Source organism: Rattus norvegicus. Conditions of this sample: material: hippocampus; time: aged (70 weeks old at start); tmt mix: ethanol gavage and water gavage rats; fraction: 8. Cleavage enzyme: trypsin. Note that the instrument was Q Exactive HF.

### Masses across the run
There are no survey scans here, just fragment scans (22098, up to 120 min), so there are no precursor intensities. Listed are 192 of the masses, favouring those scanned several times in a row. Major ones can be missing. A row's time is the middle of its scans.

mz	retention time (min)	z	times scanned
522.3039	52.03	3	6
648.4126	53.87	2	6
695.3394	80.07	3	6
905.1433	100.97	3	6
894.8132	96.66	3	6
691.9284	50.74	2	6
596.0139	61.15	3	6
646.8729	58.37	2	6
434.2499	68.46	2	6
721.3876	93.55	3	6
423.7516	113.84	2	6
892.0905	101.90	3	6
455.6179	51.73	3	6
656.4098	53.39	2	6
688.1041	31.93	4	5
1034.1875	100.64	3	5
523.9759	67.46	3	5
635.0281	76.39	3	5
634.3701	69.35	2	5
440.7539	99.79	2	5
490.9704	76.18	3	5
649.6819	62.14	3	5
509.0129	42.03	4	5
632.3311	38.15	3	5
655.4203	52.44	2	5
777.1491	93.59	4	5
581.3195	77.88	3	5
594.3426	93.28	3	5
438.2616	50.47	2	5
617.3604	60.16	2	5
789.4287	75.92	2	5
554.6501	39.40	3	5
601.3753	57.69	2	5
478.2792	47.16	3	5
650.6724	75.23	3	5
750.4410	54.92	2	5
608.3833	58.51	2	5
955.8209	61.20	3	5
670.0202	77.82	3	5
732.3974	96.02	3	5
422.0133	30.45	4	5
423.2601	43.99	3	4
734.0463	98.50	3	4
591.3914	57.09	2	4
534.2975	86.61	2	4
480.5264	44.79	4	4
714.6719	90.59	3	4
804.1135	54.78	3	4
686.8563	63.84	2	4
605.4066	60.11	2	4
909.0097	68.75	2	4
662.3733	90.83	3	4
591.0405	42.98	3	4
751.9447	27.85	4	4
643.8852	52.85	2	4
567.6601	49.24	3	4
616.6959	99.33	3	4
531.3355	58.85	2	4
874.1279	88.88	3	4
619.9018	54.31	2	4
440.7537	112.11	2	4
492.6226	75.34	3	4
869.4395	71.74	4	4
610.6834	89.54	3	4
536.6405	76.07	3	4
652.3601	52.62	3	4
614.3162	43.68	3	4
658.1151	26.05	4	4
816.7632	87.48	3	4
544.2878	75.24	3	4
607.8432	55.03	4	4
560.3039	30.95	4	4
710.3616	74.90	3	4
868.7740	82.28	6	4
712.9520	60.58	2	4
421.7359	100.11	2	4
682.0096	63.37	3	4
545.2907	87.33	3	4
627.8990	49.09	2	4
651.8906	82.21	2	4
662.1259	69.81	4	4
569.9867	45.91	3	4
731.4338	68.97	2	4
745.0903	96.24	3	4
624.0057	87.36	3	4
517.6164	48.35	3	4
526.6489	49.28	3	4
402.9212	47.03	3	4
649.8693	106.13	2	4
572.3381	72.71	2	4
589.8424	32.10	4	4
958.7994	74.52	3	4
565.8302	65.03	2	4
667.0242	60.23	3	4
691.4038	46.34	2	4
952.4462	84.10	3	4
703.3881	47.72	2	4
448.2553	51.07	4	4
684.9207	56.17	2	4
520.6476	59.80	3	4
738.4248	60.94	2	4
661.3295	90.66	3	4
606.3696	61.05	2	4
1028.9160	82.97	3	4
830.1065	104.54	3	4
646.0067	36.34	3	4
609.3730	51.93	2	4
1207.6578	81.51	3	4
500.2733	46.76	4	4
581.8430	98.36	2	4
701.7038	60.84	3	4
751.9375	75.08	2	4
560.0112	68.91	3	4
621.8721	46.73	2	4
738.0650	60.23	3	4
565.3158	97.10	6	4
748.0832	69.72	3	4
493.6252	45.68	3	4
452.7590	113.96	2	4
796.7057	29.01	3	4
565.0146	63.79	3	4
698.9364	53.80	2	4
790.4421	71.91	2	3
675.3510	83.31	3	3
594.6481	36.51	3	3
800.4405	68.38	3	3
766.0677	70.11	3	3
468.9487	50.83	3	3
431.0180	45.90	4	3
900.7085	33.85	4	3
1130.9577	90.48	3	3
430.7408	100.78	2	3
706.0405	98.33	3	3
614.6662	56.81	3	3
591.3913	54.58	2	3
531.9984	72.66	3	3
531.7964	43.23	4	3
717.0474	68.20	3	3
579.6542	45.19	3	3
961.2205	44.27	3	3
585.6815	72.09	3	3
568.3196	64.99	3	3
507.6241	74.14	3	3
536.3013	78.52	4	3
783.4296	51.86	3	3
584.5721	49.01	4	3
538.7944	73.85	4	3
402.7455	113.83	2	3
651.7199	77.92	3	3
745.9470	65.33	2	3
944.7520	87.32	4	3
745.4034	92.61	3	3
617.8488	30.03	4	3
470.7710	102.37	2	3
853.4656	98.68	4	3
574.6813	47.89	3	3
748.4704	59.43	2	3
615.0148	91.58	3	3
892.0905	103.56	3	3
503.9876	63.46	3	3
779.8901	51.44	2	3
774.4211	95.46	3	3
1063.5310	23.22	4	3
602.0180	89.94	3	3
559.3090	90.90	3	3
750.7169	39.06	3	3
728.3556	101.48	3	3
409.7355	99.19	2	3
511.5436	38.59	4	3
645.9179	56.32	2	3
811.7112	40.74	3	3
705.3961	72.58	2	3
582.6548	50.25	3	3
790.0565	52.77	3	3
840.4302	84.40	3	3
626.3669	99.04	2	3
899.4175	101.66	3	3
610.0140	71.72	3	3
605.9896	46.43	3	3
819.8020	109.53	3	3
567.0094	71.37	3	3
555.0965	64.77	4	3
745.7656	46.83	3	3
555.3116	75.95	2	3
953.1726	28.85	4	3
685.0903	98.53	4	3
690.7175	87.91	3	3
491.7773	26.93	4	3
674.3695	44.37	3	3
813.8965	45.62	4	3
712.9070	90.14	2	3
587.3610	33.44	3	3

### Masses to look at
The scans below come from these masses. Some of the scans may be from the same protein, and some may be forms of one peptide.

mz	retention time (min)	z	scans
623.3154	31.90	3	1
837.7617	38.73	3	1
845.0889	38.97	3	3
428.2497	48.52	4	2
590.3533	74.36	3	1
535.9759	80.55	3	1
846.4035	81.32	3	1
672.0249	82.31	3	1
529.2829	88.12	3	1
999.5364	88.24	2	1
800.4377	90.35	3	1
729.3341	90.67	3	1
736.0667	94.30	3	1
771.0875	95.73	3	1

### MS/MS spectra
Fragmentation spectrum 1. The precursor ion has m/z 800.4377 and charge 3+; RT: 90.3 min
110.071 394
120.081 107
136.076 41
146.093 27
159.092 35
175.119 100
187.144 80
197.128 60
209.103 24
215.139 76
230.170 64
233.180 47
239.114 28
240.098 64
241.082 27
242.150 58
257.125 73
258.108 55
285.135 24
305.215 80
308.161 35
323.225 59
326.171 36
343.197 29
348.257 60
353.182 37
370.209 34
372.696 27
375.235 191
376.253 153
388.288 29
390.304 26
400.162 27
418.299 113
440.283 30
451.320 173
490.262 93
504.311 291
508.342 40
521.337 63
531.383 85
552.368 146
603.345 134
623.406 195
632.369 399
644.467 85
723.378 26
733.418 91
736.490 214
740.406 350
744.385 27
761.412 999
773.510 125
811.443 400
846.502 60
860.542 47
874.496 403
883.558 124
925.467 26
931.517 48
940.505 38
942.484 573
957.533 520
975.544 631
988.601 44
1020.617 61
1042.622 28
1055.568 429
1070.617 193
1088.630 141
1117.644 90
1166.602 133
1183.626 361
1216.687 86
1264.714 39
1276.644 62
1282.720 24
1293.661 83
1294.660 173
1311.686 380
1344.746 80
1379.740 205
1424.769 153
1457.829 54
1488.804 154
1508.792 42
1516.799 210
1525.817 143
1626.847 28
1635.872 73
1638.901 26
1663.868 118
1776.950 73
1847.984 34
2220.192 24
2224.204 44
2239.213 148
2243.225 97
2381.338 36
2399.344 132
Proposed peptide: [TMTpro]-AQQEITIQQLMAHLDSIR, very high
Fragment annotation:
| m/z | ion |
|---|---|
| 761.412 | b4 |
| 975.544 | b6 |
| 942.484 | y8 |
| 957.533 | b6-H2O |
| 1055.568 | y9 |
| 874.496 | b5 |
| 811.443 | y7 |
| 632.369 | b3 |
| 110.071 | immonium H |
| 1311.686 | y11 |
| 1183.626 | y10 |
| 740.406 | y6 |
| 504.311 | b2 |
| 1070.617 | b7-H2O |
| 375.235 | y3 |
| 1294.660 | y11-NH3 |
| 376.253 | b1 |
| 1424.769 | y12 |
| 1525.817 | y13 |
| 1088.630 | b7 |
| 603.345 | y5 |
| 1166.602 | y10-NH3 |
| 175.119 | y1 |
| 490.262 | y4 |
| 733.418 | a4 |
| 1216.687 | b8 |
| 187.144 | internal IT-CO |
| 305.215 | whole tag |
| 1344.746 | b9 |
| 215.139 | internal IT |
| 257.125 | internal QQ |
| 240.098 | internal QE-H2O |
| 846.502 | a5 |
| 348.257 | a1 |
| 197.128 | internal IT-H2O |
| 242.150 | internal IQ |
| 258.108 | internal QE |
| 1457.829 | b10 |
| 1508.792 | y13-NH3 |
| 370.209 | internal IQQ |
| 343.197 | internal TIQ |
| 744.385 | b4-NH3 |
| 723.378 | y6-NH3 |
| 1638.901 | y14 |
| 209.103 | internal AH |
Likely co-fragmented peptide: [TMTpro]-LLLESQEFDHFLATK[TMTpro], charge 3, m/z 800.45; its peaks: y1 451.320, b2 531.383, y2 552.368, y3 623.406, b3 644.467, y4 736.490, b4 773.510, b5 860.542, y5 883.558, b6 988.601, y6 1020.617, b7 1117.644, b8 1264.714, y8 1282.720, b9 1379.740, b10 1516.799, y11 1626.847, b11 1663.868, b12 1776.950, b13 1847.984

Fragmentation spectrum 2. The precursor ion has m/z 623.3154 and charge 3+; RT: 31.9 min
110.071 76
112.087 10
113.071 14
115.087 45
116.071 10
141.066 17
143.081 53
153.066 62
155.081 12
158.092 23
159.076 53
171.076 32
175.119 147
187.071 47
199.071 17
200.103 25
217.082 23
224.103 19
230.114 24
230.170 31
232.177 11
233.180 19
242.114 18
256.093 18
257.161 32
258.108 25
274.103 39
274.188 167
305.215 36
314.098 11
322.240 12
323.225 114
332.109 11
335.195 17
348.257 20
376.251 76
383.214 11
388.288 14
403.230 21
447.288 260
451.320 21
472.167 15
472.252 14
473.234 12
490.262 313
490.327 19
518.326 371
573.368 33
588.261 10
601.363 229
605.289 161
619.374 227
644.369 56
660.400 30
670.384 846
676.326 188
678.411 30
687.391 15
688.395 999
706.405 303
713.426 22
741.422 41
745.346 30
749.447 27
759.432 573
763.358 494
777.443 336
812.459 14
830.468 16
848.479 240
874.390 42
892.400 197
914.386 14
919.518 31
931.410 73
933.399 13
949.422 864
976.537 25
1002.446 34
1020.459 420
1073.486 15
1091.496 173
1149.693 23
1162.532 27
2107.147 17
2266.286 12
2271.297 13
Proposed peptide: [TMTpro]-AAATSAAAGESADSEVR, very high
Fragment annotation:
| m/z | ion |
|---|---|
| 688.395 | b5-H2O |
| 949.422 | y9 |
| 759.432 | b6-H2O |
| 763.358 | y7 |
| 1020.459 | y10 |
| 518.326 | b3 |
| 777.443 | b6 |
| 490.262 | y4 |
| 706.405 | b5 |
| 447.288 | b2 |
| 848.479 | b7 |
| 601.363 | b4-H2O |
| 619.374 | b4 |
| 892.400 | y8 |
| 676.326 | y6 |
| 1091.496 | y11 |
| 274.188 | y2 |
| 605.289 | y5 |
| 175.119 | y1 |
| 376.251 | b1 |
| 931.410 | y9-H2O |
| 159.076 | internal SA |
| 143.081 | internal AA |
| 187.071 | internal GE |
| 115.087 | internal AA-CO |
| 874.390 | y8-H2O |
| 274.103 | internal GES |
| 305.215 | whole tag |
| 1002.446 | y10-H2O |
| 257.161 | y2-NH3 |
| 919.518 | b8 |
| 745.346 | y7-H2O |
| 678.411 | a5 |
| 749.447 | a6 |
| 1162.532 | y12 |
| 976.537 | b9 |
| 258.108 | internal AGE |
| 200.103 | internal AAG |
| 230.114 | internal SAA |
| 217.082 | internal ES |
| 158.092 | y1-NH3 |
| 403.230 | y3 |
| 348.257 | a1 |
| 490.327 | a3 |
| 256.093 | internal GES-H2O |
| 199.071 | internal ES-H2O |
| 141.066 | internal SA-H2O |
| 830.468 | b7-H2O |
| 1073.486 | y11-H2O |
| 472.252 | y4-H2O |
| 473.234 | y4-NH3 |
| 314.098 | internal DSE-H2O |
| 332.109 | internal DSE |
| 588.261 | y5-NH3 |
| 112.087 | immonium R-NH3 |

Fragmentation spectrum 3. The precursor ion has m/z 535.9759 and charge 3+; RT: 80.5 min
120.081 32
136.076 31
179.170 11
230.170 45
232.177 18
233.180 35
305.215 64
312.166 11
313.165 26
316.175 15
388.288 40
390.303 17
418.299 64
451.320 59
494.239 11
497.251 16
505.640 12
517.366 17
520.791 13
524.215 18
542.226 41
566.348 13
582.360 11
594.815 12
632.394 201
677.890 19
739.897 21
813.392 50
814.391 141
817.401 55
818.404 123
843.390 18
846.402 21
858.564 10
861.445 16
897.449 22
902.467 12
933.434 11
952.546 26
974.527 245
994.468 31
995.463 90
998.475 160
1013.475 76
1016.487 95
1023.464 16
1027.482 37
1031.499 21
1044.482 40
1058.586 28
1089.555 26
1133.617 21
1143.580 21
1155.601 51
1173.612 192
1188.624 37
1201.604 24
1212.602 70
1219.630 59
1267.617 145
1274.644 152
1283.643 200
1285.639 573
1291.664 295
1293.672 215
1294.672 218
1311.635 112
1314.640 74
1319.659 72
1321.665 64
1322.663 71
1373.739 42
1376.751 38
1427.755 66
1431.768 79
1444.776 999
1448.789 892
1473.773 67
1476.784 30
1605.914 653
Proposed peptide: [TMTpro]-LVDIIC[Carbamidomethyl]DK[TMTpro] and a sodium ion in place of a proton (+21.982 Da), position not fixed by the fragments, low
Fragment annotation:
| m/z | ion |
|---|---|
| 1605.914 | prec |
| 974.527 | y5 |
| 632.394 | b3 |
| 418.299 | b1 |
| 305.215 | whole tag |
| 451.320 | y1 |
| 1155.601 | b7 |
| 1188.624 | y7 |
| 1089.555 | y6 |
| 517.366 | b2 |
| 390.303 | a1 |
| 861.445 | y4 |
| 594.815 | y7++ |
| 858.564 | b5 |

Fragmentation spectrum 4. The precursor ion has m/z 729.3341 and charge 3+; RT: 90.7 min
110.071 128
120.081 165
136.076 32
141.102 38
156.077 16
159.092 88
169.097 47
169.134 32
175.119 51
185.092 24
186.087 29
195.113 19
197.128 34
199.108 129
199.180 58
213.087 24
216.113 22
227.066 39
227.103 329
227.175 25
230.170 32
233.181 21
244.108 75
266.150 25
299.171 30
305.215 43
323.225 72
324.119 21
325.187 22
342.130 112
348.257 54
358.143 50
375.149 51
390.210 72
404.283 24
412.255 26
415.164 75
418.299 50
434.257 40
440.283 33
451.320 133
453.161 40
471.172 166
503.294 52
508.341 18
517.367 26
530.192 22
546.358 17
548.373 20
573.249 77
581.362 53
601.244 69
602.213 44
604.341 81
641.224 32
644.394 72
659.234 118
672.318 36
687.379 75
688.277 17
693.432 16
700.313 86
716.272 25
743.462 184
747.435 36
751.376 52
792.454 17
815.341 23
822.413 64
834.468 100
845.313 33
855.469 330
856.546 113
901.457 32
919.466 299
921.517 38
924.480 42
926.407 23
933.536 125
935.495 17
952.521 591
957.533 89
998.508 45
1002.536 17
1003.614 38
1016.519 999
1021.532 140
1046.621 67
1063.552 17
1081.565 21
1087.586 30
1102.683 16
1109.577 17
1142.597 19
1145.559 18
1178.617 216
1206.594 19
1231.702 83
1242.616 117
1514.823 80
Proposed peptide: [Acetyl]-SDPEMGWVPEPPAM[Oxidation]TLGASR, very high
Fragment annotation:
| m/z | ion |
|---|---|
| 1016.519 | y10 |
| 952.521 | y10-CH4SO |
| 855.469 | y9-CH4SO |
| 919.466 | y9 |
| 1178.617 | y12-CH4SO |
| 471.172 | b4 |
| 659.234 | b6 |
| 1242.616 | y12 |
| 342.130 | b3 |
| 159.092 | immonium W |
| 700.313 | internal PEMGWV |
| 604.341 | y6 |
| 687.379 | y7-CH4SO |
| 415.164 | internal PEMG |
| 390.210 | y4 |
| 601.244 | internal PEMGW |
| 822.413 | y8 |
| 503.294 | y5 |
| 751.376 | y7 |
| 375.149 | internal MGW |
| 175.119 | y1 |
| 358.143 | internal PEM |
| 998.508 | y10-H2O |
| 602.213 | b5 |
| 453.161 | b4-H2O |
| 227.066 | b2-H2O |
| 845.313 | b7 |
| 901.457 | y9-H2O |
| 641.224 | b6-H2O |
| 266.150 | internal PPA |
| 324.119 | b3-H2O |
| 1081.565 | y11-CH4SO |
| 1145.559 | y11 |

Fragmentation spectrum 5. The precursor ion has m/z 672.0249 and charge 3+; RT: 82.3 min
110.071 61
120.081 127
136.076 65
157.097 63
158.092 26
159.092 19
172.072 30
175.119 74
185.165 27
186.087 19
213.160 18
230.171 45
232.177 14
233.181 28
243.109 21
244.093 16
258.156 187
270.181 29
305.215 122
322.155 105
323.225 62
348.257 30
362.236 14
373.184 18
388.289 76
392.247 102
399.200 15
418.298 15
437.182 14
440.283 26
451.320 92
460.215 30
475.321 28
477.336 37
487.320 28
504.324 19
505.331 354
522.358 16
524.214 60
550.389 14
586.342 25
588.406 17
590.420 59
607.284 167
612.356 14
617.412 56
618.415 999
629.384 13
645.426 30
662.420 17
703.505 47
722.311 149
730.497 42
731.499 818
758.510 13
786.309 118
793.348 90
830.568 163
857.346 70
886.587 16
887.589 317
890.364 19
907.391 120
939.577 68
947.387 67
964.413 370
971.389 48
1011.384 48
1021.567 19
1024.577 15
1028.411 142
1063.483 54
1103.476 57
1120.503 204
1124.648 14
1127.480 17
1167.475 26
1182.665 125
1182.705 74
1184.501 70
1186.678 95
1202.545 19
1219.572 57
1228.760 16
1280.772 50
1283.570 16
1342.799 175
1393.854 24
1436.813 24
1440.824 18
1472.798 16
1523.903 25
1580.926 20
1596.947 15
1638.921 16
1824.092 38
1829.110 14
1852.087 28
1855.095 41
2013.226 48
Proposed peptide: [TMTpro]-SIIIVGVGNADFSDM[Oxidation]R, very high
Fragment annotation:
| m/z | ion |
|---|---|
| 618.415 | b3 |
| 731.499 | b4 |
| 964.413 | y9-CH4SO |
| 505.331 | b2 |
| 887.589 | b6 |
| 1120.503 | y11-CH4SO |
| 258.156 | y2-CH4SO |
| 607.284 | y5-CH4SO |
| 830.568 | b5 |
| 722.311 | y6-CH4SO |
| 1028.411 | y9 |
| 120.081 | immonium F |
| 305.215 | whole tag |
| 907.391 | y8-CH4SO |
| 786.309 | y6 |
| 322.155 | y2 |
| 392.247 | b1 |
| 793.348 | y7-CH4SO |
| 175.119 | y1 |
| 857.346 | y7 |
| 1184.501 | y11 |
| 157.097 | internal VG |
| 524.214 | y4 |
| 590.420 | a3 |
| 1219.572 | y12-CH4SO |
| 1063.483 | y10-CH4SO |
| 971.389 | y8 |
| 1011.384 | y9-NH3 |
| 703.505 | a4 |
| 477.336 | a2 |
| 460.215 | y4-CH4SO |
| 172.072 | internal GN |
| 270.181 | internal IVG |
| 487.320 | b2-H2O |
| 185.165 | internal IV-CO |
| 158.092 | y1-NH3 |
| 1167.475 | y11-NH3 |
| 243.109 | internal GNA |
| 186.087 | internal NA |
| 373.184 | y3-CH4SO |
| 213.160 | internal IV |
| 1127.480 | y10 |
| 1228.760 | b10 |
| 1283.570 | y12 |
| 437.182 | y3 |

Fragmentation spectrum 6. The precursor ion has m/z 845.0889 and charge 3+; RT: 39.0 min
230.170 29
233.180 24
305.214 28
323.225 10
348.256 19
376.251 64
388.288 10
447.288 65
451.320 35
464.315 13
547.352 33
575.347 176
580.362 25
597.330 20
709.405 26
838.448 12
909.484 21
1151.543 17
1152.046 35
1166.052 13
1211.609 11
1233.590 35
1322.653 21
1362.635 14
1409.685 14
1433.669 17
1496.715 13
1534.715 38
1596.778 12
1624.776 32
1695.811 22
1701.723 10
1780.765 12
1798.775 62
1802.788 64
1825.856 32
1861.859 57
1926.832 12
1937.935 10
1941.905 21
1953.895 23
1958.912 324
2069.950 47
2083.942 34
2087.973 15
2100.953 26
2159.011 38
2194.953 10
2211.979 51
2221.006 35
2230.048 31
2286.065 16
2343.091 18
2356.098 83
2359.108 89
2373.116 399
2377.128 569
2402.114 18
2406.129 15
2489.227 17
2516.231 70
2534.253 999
Proposed peptide: [TMTpro]-AAQPPTETAESSQAEEEK[TMTpro] with a sodium ion in place of a proton (+21.982 Da); the site is not settled, high
Fragment annotation:
| m/z | ion |
|---|---|
| 1958.912 | y15 |
| 575.347 | b3 |
| 447.288 | b2 |
| 376.251 | b1 |
| 1861.859 | y14 |
| 2069.950 | y16-NH3 |
| 1534.715 | y11 |
| 451.320 | y1 |
| 547.352 | a3 |
| 1624.776 | b13 |
| 305.214 | whole tag |
| 709.405 | y3 |
| 580.362 | y2 |
| 1953.895 | b16 |
| 1695.811 | b14 |
| 909.484 | y5 |
| 1322.653 | b10 |
| 348.256 | a1 |
| 1433.669 | y10 |
| 1409.685 | b11 |
| 1362.635 | y9 |
| 1496.715 | b12 |
| 1596.778 | a13 |
| 838.448 | y4 |
| 1211.609 | y8 |

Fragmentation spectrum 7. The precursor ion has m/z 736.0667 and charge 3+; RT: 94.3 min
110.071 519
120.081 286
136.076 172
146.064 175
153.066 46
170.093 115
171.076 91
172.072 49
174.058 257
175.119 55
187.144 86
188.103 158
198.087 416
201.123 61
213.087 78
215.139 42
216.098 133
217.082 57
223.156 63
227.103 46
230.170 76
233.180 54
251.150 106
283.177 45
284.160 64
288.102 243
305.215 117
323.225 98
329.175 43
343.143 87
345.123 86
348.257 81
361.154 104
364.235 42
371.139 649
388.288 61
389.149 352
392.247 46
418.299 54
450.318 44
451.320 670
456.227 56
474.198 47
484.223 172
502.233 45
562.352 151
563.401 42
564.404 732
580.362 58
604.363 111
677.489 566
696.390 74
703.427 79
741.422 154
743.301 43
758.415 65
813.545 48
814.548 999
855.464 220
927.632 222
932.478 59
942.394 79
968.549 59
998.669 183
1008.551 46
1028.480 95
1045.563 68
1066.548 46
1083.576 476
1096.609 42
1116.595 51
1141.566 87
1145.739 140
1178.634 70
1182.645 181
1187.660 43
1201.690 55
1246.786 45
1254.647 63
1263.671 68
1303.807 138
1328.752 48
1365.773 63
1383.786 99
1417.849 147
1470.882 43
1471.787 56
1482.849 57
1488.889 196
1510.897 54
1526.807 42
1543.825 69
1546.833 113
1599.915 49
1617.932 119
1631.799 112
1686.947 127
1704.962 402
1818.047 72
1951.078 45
Proposed peptide: [Acetyl]-MNTLSEANGTFAIHLLK[TMTpro], very high
Fragment annotation:
| m/z | ion |
|---|---|
| 814.548 | y4 |
| 564.404 | y2 |
| 451.320 | y1 |
| 371.139 | b3-H2O |
| 677.489 | y3 |
| 110.071 | immonium H |
| 198.087 | internal NT-H2O |
| 1704.962 | y13 |
| 389.149 | b3 |
| 120.081 | immonium F |
| 174.058 | b1 |
| 288.102 | b2 |
| 927.632 | y5 |
| 1488.889 | y11 |
| 998.669 | y6 |
| 146.064 | a1 |
| 484.223 | b4-H2O |
| 188.103 | internal NT-CO |
| 1417.849 | y10 |
| 1145.739 | y7 |
| 1303.807 | y9 |
| 216.098 | internal NT |
| 1686.947 | y13-H2O |
| 1617.932 | y12 |
| 305.215 | whole tag |
| 251.150 | internal IH |
| 361.154 | a3 |
| 187.144 | internal TL-CO |
| 942.394 | b9-H2O |
| 1818.047 | y14 |
| 223.156 | internal IH-CO |
| 201.123 | internal LS |
| 217.082 | internal SE |
| 172.072 | internal NG |
| 1599.915 | y12-H2O |
| 1008.551 | y16-NH3++ |
| 502.233 | b4 |
| 1246.786 | y8 |
| 1470.882 | y11-H2O |
| 364.235 | internal IHL |
| 215.139 | internal TL |

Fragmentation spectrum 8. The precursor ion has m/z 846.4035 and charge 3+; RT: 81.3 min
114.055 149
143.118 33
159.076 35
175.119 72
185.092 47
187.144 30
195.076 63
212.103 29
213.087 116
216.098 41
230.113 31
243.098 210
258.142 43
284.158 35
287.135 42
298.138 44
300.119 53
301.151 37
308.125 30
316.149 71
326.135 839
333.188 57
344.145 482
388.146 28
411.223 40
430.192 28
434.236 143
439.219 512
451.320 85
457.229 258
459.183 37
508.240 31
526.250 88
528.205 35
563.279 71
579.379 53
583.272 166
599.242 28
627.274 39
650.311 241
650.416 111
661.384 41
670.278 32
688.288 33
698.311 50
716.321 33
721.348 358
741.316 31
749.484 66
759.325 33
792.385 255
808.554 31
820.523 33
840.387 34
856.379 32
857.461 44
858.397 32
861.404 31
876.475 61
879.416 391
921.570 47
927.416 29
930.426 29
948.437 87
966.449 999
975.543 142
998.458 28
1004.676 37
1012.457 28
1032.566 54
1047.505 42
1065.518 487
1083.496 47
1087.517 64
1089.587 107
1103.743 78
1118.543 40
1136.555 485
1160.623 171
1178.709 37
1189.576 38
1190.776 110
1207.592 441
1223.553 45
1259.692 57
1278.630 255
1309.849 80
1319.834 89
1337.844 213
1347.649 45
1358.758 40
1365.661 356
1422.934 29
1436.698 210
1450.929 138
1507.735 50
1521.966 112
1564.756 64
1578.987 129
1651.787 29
Proposed peptide: [Acetyl]-AETLSGLGDSGAASAAAVSSAASETGTR, very high
Fragment annotation:
| m/z | ion |
|---|---|
| 966.449 | y10 |
| 326.135 | b3-H2O |
| 439.219 | b4-H2O |
| 1065.518 | y11 |
| 1136.555 | y12 |
| 344.145 | b3 |
| 1207.592 | y13 |
| 879.416 | y9 |
| 721.348 | y7 |
| 1365.661 | y15 |
| 457.229 | b4 |
| 792.385 | y8 |
| 1278.630 | y14 |
| 650.311 | y6 |
| 243.098 | b2 |
| 1436.698 | y16 |
| 583.272 | b6-H2O |
| 114.055 | b1 |
| 434.236 | y4 |
| 526.250 | b5-H2O |
| 948.437 | y10-H2O |
| 175.119 | y1 |
| 316.149 | a3 |
| 563.279 | y5 |
| 1564.756 | y18 |
| 333.188 | y3 |
| 1507.735 | y17 |
| 1083.496 | b12-H2O |
| 1347.649 | y15-H2O |
| 287.135 | internal SGAA |
| 1047.505 | y11-H2O |
| 216.098 | internal SGA |
| 1118.543 | y12-H2O |
| 1189.576 | y13-H2O |
| 301.151 | internal AASA |
| 159.076 | internal AS |
| 861.404 | y9-H2O |
| 230.113 | internal AAS |
| 1651.787 | y19 |
| 212.103 | internal AAS-H2O |
| 1012.457 | b11-H2O |

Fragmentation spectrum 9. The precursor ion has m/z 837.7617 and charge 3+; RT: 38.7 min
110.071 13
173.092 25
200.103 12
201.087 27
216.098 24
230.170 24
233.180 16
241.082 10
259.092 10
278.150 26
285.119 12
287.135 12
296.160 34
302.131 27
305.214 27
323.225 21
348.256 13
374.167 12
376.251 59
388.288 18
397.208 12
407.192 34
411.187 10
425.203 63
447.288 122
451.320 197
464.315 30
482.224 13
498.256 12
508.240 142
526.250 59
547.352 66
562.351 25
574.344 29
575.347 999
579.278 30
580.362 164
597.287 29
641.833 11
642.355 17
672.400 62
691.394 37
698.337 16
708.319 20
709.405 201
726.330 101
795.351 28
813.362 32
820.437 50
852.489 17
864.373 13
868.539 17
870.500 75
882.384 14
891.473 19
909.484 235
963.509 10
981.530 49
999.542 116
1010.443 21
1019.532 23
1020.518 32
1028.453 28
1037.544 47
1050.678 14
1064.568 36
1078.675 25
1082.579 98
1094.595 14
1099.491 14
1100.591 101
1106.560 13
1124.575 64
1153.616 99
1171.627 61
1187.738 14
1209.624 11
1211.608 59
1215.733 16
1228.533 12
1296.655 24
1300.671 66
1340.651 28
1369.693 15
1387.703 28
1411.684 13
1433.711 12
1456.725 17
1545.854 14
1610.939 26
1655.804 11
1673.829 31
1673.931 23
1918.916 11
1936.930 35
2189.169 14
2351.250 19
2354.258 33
Relative to scan 6, the neutral mass is about 21.98 Da lighter. Recurring here: that scan's b1, b2, b3, y1, y2, y3, y5 and y8. Shifted by that mass: scan 6's b10 to 1300.671, b11 to 1387.703, b14 to 1673.829, y9 to 1340.651, y10 to 1411.684.
Proposed peptide: [TMTpro]-AAQPPTETAESSQAEEEK[TMTpro], very high
Fragment annotation:
| m/z | ion |
|---|---|
| 575.347 | b3 |
| 909.484 | y5 |
| 709.405 | y3 |
| 451.320 | y1 |
| 580.362 | y2 |
| 447.288 | b2 |
| 999.542 | b7 |
| 1100.591 | b8 |
| 1153.616 | b9-H2O |
| 1082.579 | b8-H2O |
| 870.500 | b6 |
| 547.352 | a3 |
| 1300.671 | b10 |
| 1124.575 | y7 |
| 425.203 | internal PPTE |
| 672.400 | b4 |
| 1171.627 | b9 |
| 1211.608 | y8 |
| 526.250 | internal PPTET |
| 376.251 | b1 |
| 820.437 | y4-H2O |
| 981.530 | b7-H2O |
| 1037.544 | y6 |
| 691.394 | y3-H2O |
| 1936.930 | y15 |
| 296.160 | internal PPT |
| 1020.518 | y6-NH3 |
| 1673.829 | b14 |
| 597.287 | internal PPTETA |
| 1340.651 | y9 |
| 1387.703 | b11 |
| 201.087 | internal AE |
| 305.214 | whole tag |
| 278.150 | internal PPT-H2O |
| 562.351 | y2-H2O |
| 173.092 | internal TA |
| 216.098 | internal SQ |
| 1019.532 | y6-H2O |
| 891.473 | y5-H2O |
| 1456.725 | b12-H2O |
| 852.489 | b6-H2O |
| 1369.693 | b11-H2O |
| 1106.560 | y7-H2O |
| 1411.684 | y10 |
| 348.256 | a1 |
| 374.167 | internal SSQA |
| 287.135 | internal SQA |
| 200.103 | internal AQ |
| 1918.916 | y15-H2O |
| 1655.804 | b14-H2O |
| 259.092 | internal EE |
| 241.082 | internal EE-H2O |

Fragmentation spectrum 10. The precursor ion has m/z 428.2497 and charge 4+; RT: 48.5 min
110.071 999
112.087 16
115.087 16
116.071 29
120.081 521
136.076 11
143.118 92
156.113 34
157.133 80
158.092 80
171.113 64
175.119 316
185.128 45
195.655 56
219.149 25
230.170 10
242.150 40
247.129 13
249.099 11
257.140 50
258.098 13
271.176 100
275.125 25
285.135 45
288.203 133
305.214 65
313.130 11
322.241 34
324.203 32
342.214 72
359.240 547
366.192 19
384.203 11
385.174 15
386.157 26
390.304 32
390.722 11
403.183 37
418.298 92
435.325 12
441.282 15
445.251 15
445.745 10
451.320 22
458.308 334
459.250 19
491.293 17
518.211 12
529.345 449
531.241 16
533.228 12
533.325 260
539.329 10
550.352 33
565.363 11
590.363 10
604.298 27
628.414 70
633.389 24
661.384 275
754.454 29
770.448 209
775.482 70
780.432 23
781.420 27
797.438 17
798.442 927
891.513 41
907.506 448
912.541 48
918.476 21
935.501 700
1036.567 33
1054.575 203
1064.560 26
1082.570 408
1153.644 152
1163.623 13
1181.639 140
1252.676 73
Proposed peptide: [TMTpro]-IDQHHFVAVALR, very high
Fragment annotation:
| m/z | ion |
|---|---|
| 110.071 | immonium H |
| 798.442 | b4 |
| 935.501 | b5 |
| 359.240 | y3 |
| 120.081 | immonium F |
| 529.345 | y5 |
| 907.506 | a5 |
| 1082.570 | b6 |
| 458.308 | y4 |
| 175.119 | y1 |
| 661.384 | b3 |
| 533.325 | b2 |
| 770.448 | a4 |
| 1054.575 | a6 |
| 1153.644 | a7 |
| 1181.639 | b7 |
| 288.203 | y2 |
| 271.176 | y2-NH3 |
| 143.118 | internal VA-CO |
| 418.298 | b1 |
| 157.133 | internal AL-CO |
| 158.092 | y1-NH3 |
| 1252.676 | b8 |
| 342.214 | y3-NH3 |
| 628.414 | y6 |
| 775.482 | y7 |
| 305.214 | whole tag |
| 171.113 | internal VA |
| 257.140 | internal HF-CO |
| 912.541 | y8 |
| 285.135 | internal HF |
| 185.128 | internal AL |
| 242.150 | internal AVA |
| 403.183 | internal QHH |
| 390.304 | a1 |
| 781.420 | b4-NH3 |
| 1064.560 | b6-H2O |
| 275.125 | internal HH |
| 633.389 | a3 |
| 780.432 | b4-H2O |
| 918.476 | b5-NH3 |
| 459.250 | b5-H2O++ |
| 112.087 | immonium R-NH3 |
| 441.282 | y4-NH3 |
| 247.129 | internal HH-CO |
| 1163.623 | b7-H2O |
| 518.211 | internal DQHH |
| 390.722 | b4-H2O++ |
| 384.203 | internal HFV |

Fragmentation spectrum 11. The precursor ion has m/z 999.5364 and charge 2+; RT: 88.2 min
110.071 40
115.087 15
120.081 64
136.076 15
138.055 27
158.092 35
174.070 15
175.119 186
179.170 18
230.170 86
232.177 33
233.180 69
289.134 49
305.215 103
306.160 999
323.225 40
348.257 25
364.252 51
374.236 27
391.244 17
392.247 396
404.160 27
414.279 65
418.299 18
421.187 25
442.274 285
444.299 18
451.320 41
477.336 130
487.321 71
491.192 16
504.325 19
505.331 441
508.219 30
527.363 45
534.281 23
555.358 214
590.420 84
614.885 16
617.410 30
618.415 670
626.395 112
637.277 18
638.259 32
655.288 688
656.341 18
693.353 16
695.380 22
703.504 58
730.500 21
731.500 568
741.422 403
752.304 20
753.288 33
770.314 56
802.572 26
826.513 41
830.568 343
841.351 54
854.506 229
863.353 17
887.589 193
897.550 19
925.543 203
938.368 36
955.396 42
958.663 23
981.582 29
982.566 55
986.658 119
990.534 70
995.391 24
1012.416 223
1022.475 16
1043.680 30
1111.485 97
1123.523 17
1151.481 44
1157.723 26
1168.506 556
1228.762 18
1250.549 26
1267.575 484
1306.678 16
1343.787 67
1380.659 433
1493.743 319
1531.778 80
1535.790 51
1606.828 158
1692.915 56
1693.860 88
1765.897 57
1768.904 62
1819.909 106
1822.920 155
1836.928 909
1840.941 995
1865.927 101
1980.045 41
Against scan 5, this peptide measures about 15.99 Da lighter. Shared peaks include that scan's b1, b2, b3, b4, b5, b6, b10 and y1. Shifted by that mass: that scan's y2 to 306.160, y3 to 421.187, y4 to 508.219, y6 to 770.314, y7 to 841.351.
Proposed peptide: [TMTpro]-SIIIVGVGNADFSDMR, very high
Fragment annotation:
| m/z | ion |
|---|---|
| 306.160 | y2 |
| 655.288 | y5 |
| 618.415 | b3 |
| 731.500 | b4 |
| 1168.506 | y11 |
| 1267.575 | y12 |
| 505.331 | b2 |
| 1380.659 | y13 |
| 392.247 | b1 |
| 830.568 | b5 |
| 1493.743 | y14 |
| 1012.416 | y9 |
| 887.589 | b6 |
| 175.119 | y1 |
| 1606.828 | y15 |
| 477.336 | a2 |
| 986.658 | b7 |
| 305.215 | whole tag |
| 1111.485 | y10 |
| 590.420 | a3 |
| 487.321 | b2-H2O |
| 990.534 | prec-H2O++ |
| 1343.787 | b11 |
| 120.081 | immonium F |
| 703.504 | a4 |
| 770.314 | y6 |
| 1692.915 | b14 |
| 841.351 | y7 |
| 364.252 | a1 |
| 289.134 | y2-NH3 |
| 1151.481 | y11-NH3 |
| 955.396 | y8 |
| 938.368 | y8-NH3 |
| 158.092 | y1-NH3 |
| 753.288 | y6-NH3 |
| 638.259 | y5-NH3 |
| 1043.680 | b8 |
| 508.219 | y4 |
| 404.160 | y3-NH3 |
| 1250.549 | y12-NH3 |
| 1157.723 | b9 |
| 802.572 | a5 |
| 421.187 | y3 |
| 995.391 | y9-NH3 |
| 958.663 | a7 |
| 752.304 | y6-H2O |
| 637.277 | y5-H2O |
| 1228.762 | b10 |
| 491.192 | y4-NH3 |

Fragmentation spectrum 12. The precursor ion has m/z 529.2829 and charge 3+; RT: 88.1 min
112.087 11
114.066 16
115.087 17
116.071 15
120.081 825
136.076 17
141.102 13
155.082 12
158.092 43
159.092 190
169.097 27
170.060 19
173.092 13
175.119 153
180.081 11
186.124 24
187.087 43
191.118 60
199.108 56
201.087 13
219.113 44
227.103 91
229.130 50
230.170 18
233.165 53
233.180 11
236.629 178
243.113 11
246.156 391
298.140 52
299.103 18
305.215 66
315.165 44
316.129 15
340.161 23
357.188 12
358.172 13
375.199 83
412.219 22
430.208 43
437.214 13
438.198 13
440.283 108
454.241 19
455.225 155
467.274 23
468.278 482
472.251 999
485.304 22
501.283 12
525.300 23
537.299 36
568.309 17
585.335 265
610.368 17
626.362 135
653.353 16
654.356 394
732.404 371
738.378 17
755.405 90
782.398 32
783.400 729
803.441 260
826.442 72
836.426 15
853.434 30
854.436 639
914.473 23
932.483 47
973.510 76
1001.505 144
Proposed peptide: [TMTpro]-YWEAFLPEAR, very high
Fragment annotation:
| m/z | ion |
|---|---|
| 472.251 | y4 |
| 120.081 | immonium F |
| 783.400 | b3 |
| 854.436 | b4 |
| 468.278 | b1 |
| 654.356 | b2 |
| 246.156 | y2 |
| 732.404 | y6 |
| 585.335 | y5 |
| 803.441 | y7 |
| 159.092 | immonium W |
| 236.629 | y4++ |
| 455.225 | y4-NH3 |
| 175.119 | y1 |
| 1001.505 | b5 |
| 626.362 | a2 |
| 440.283 | a1 |
| 227.103 | internal PE |
| 755.405 | a3 |
| 375.199 | y3 |
| 973.510 | a5 |
| 826.442 | a4 |
| 305.215 | whole tag |
| 191.118 | internal AF-CO |
| 199.108 | internal PE-CO |
| 298.140 | internal PEA |
| 229.130 | y2-NH3 |
| 932.483 | y8 |
| 219.113 | internal AF |
| 158.092 | y1-NH3 |
| 914.473 | y8-H2O |
| 454.241 | y4-H2O |
| 568.309 | y5-NH3 |
| 136.076 | immonium Y |
| 316.129 | internal WE |
| 836.426 | b4-H2O |
| 173.092 | internal EA-CO |
| 358.172 | y3-NH3 |
| 201.087 | internal EA |
| 357.188 | y3-H2O |
| 112.087 | immonium R-NH3 |

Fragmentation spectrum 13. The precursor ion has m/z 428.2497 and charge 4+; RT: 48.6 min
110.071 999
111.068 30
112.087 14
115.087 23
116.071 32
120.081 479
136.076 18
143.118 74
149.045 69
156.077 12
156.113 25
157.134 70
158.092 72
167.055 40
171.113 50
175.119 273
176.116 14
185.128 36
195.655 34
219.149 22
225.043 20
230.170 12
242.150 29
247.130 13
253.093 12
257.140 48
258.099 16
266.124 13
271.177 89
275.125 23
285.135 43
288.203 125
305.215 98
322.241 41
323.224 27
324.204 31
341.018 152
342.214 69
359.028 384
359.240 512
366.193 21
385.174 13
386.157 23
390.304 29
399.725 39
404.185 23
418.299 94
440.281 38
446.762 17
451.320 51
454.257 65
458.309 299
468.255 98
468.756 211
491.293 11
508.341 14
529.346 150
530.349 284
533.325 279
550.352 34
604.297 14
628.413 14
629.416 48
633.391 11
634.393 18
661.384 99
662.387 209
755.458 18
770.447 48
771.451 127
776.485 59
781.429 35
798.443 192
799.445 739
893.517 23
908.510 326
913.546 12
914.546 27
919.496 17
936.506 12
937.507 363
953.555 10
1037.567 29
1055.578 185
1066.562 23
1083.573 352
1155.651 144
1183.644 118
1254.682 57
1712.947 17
Same precursor as scan 10 and at about the same time. The peaks in common include that scan's b3, b4, y1, y2, y3, y4, y5 and y6.
Proposed peptide: [TMTpro]-IDQHHFVAVALR, very high
Fragment annotation:
| m/z | ion |
|---|---|
| 110.071 | immonium H |
| 359.240 | y3 |
| 120.081 | immonium F |
| 458.309 | y4 |
| 533.325 | b2 |
| 175.119 | y1 |
| 798.443 | b4 |
| 529.346 | y5 |
| 288.203 | y2 |
| 661.384 | b3 |
| 305.215 | whole tag |
| 468.255 | b5++ |
| 418.299 | b1 |
| 271.177 | y2-NH3 |
| 143.118 | internal VA-CO |
| 158.092 | y1-NH3 |
| 157.134 | internal AL-CO |
| 342.214 | y3-NH3 |
| 171.113 | internal VA |
| 257.140 | internal HF-CO |
| 770.447 | a4 |
| 285.135 | internal HF |
| 399.725 | b4++ |
| 185.128 | internal AL |
| 242.150 | internal AVA |
| 390.304 | a1 |
| 275.125 | internal HH |
| 628.413 | y6 |
| 112.087 | immonium R-NH3 |
| 266.124 | internal QH |
| 247.130 | internal HH-CO |
| 633.391 | a3 |

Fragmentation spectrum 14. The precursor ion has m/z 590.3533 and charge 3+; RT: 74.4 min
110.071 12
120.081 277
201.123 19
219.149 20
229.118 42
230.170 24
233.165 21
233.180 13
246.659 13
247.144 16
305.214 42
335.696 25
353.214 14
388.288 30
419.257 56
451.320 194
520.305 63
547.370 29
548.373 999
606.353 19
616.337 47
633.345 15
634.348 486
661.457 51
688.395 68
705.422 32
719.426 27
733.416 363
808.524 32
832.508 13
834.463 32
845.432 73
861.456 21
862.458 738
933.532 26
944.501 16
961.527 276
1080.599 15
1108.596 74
Proposed peptide: [TMTpro]-NTNVEVFLPK[TMTpro], very high
Fragment annotation:
| m/z | ion |
|---|---|
| 548.373 | y2 |
| 862.458 | b5 |
| 634.348 | b3 |
| 733.416 | b4 |
| 120.081 | immonium F |
| 961.527 | b6 |
| 451.320 | y1 |
| 1108.596 | b7 |
| 845.432 | b5-NH3 |
| 520.305 | b2 |
| 419.257 | b1 |
| 661.457 | y3 |
| 616.337 | b3-H2O |
| 229.118 | internal VE |
| 305.214 | whole tag |
| 705.422 | a4 |
| 808.524 | y4 |
| 834.463 | a5 |
| 933.532 | a6 |
| 219.149 | internal VF-CO |
| 201.123 | internal VE-CO |
| 606.353 | a3 |
| 944.501 | b6-NH3 |
| 247.144 | internal VF |
| 1080.599 | a7 |

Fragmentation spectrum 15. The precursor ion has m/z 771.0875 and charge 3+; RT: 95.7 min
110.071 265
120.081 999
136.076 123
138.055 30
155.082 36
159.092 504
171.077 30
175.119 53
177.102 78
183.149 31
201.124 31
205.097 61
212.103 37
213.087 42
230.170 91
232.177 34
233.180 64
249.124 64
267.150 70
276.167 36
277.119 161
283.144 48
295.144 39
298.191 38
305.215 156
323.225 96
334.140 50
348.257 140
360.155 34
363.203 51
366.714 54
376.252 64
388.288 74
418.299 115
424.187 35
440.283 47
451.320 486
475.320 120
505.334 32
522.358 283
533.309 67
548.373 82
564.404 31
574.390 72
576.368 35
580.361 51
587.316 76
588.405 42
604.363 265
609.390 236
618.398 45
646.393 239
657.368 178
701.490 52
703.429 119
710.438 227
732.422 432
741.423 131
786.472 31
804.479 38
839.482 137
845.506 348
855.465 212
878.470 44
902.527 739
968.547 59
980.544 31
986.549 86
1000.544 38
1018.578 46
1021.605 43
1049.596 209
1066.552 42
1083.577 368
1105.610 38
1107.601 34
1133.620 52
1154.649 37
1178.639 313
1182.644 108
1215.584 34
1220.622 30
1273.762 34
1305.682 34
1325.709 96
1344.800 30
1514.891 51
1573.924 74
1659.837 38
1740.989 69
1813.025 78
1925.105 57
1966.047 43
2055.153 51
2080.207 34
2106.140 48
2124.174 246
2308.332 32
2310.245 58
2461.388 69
Proposed peptide: [TMTpro]-LGEQLGFEFFETSAK[TMTpro], very high
Fragment annotation:
| m/z | ion |
|---|---|
| 120.081 | immonium F |
| 902.527 | b6 |
| 451.320 | y1 |
| 732.422 | b4 |
| 845.506 | b5 |
| 1178.639 | b8 |
| 522.358 | y2 |
| 604.363 | b3 |
| 609.390 | y3 |
| 710.438 | y4 |
| 1049.596 | b7 |
| 277.119 | internal FE |
| 305.215 | whole tag |
| 839.482 | y5 |
| 475.320 | b2 |
| 418.299 | b1 |
| 1325.709 | b9 |
| 986.549 | y6 |
| 177.102 | internal GF-CO |
| 267.150 | internal FF-CO |
| 249.124 | internal FE-CO |
| 205.097 | internal GF |
| 968.547 | y6-H2O |
| 1133.620 | y7 |
| 334.140 | internal GFE |
| 1021.605 | a7 |
| 295.144 | internal FF |
| 576.368 | a3 |
| 424.187 | internal FEF |
| 505.334 | y2-NH3 |

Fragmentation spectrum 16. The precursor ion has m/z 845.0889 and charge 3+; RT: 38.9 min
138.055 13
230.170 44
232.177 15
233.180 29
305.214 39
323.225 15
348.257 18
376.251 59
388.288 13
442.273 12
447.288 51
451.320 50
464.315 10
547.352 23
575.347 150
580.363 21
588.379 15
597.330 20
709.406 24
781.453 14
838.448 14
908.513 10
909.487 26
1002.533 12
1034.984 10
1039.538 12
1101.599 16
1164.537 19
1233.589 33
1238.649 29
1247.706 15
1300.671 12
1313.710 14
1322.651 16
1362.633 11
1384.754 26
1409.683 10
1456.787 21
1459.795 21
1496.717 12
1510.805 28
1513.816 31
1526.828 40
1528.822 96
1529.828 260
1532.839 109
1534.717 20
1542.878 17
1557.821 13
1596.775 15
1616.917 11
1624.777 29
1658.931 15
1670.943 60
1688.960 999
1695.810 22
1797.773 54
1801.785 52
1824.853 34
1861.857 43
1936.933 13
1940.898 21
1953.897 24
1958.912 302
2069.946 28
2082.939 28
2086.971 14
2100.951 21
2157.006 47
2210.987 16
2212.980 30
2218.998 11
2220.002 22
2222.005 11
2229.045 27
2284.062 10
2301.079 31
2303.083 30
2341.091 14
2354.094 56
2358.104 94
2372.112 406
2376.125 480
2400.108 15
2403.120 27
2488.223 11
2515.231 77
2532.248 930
Same precursor as scan 6 and at about the same time. Recurring here: scan 6's y2, y3, y4, y5, y9, y11, y14 and y15.
Proposed peptide: [TMTpro]-AAQPPTETAESSQAEEEK[TMTpro], carrying a sodium ion in place of a proton (+21.982 Da) at an undetermined site, high
Fragment annotation:
| m/z | ion |
|---|---|
| 1958.912 | y15 |
| 575.347 | b3 |
| 376.251 | b1 |
| 447.288 | b2 |
| 451.320 | y1 |
| 1861.857 | y14 |
| 305.214 | whole tag |
| 1824.853 | b15 |
| 1624.777 | b13 |
| 2082.939 | b17 |
| 2069.946 | y16-NH3 |
| 909.487 | y5 |
| 1953.897 | b16 |
| 709.406 | y3 |
| 547.352 | a3 |
| 1695.810 | b14 |
| 580.363 | y2 |
| 1940.898 | y15-H2O |
| 1534.717 | y11 |
| 348.257 | a1 |
| 1322.651 | b10 |
| 1596.775 | a13 |
| 838.448 | y4 |
| 2086.971 | y16 |
| 1496.717 | b12 |
| 1362.633 | y9 |
| 1034.984 | y16-H2O++ |
| 1409.683 | b11 |

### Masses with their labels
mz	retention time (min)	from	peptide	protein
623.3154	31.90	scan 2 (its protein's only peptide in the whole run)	[TMTpro]-AAATSAAAGESADSEVR	Pank2 (rests on one peptide)
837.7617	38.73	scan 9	[TMTpro]-AAQPPTETAESSQAEEEK[TMTpro]	Gap43
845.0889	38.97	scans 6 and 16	[TMTpro]-AAQPPTETAESSQAEEEK[TMTpro] + a sodium ion in place of a proton (+21.982 Da) (site open)	Gap43
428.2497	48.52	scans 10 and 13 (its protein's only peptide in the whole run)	[TMTpro]-IDQHHFVAVALR	Aasdhppt (rests on one peptide)
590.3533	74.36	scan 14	[TMTpro]-NTNVEVFLPK[TMTpro]	Serpinb9
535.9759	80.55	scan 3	[TMTpro]-LVDIIC[Carbamidomethyl]DK[TMTpro], carrying a sodium ion in place of a proton (+21.982 Da) at an undetermined site (only a guess)	Rab3c (or a close relative), if the peptide is right
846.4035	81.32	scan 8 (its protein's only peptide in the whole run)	[Acetyl]-AETLSGLGDSGAASAAAVSSAASETGTR	Safb (rests on one peptide)
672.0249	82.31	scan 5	[TMTpro]-SIIIVGVGNADFSDM[Oxidation]R	Cpne6
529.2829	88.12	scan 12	[TMTpro]-YWEAFLPEAR	Snx1
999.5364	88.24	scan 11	[TMTpro]-SIIIVGVGNADFSDMR	Cpne6
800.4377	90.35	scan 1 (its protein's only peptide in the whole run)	[TMTpro]-AQQEITIQQLMAHLDSIR	Ccdc90b (rests on one peptide)
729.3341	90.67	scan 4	[Acetyl]-SDPEMGWVPEPPAM[Oxidation]TLGASR	Cpne6
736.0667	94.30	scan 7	[Acetyl]-MNTLSEANGTFAIHLLK[TMTpro]	Serpinb9
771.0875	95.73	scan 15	[TMTpro]-LGEQLGFEFFETSAK[TMTpro]	Rab3c

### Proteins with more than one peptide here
- Scans 4, 5 and 11: 2 peptides of Copine-6 (Cpne6, A6KH05). These scans cover residues 2-21 and 465-480 of its 557 residues.
- Scans 7 and 14: 2 peptides of Serpin family B member 9 (Serpinb9, A0A8I6A0T8). These scans cover residues 23-39 and 284-293 of its 396 residues.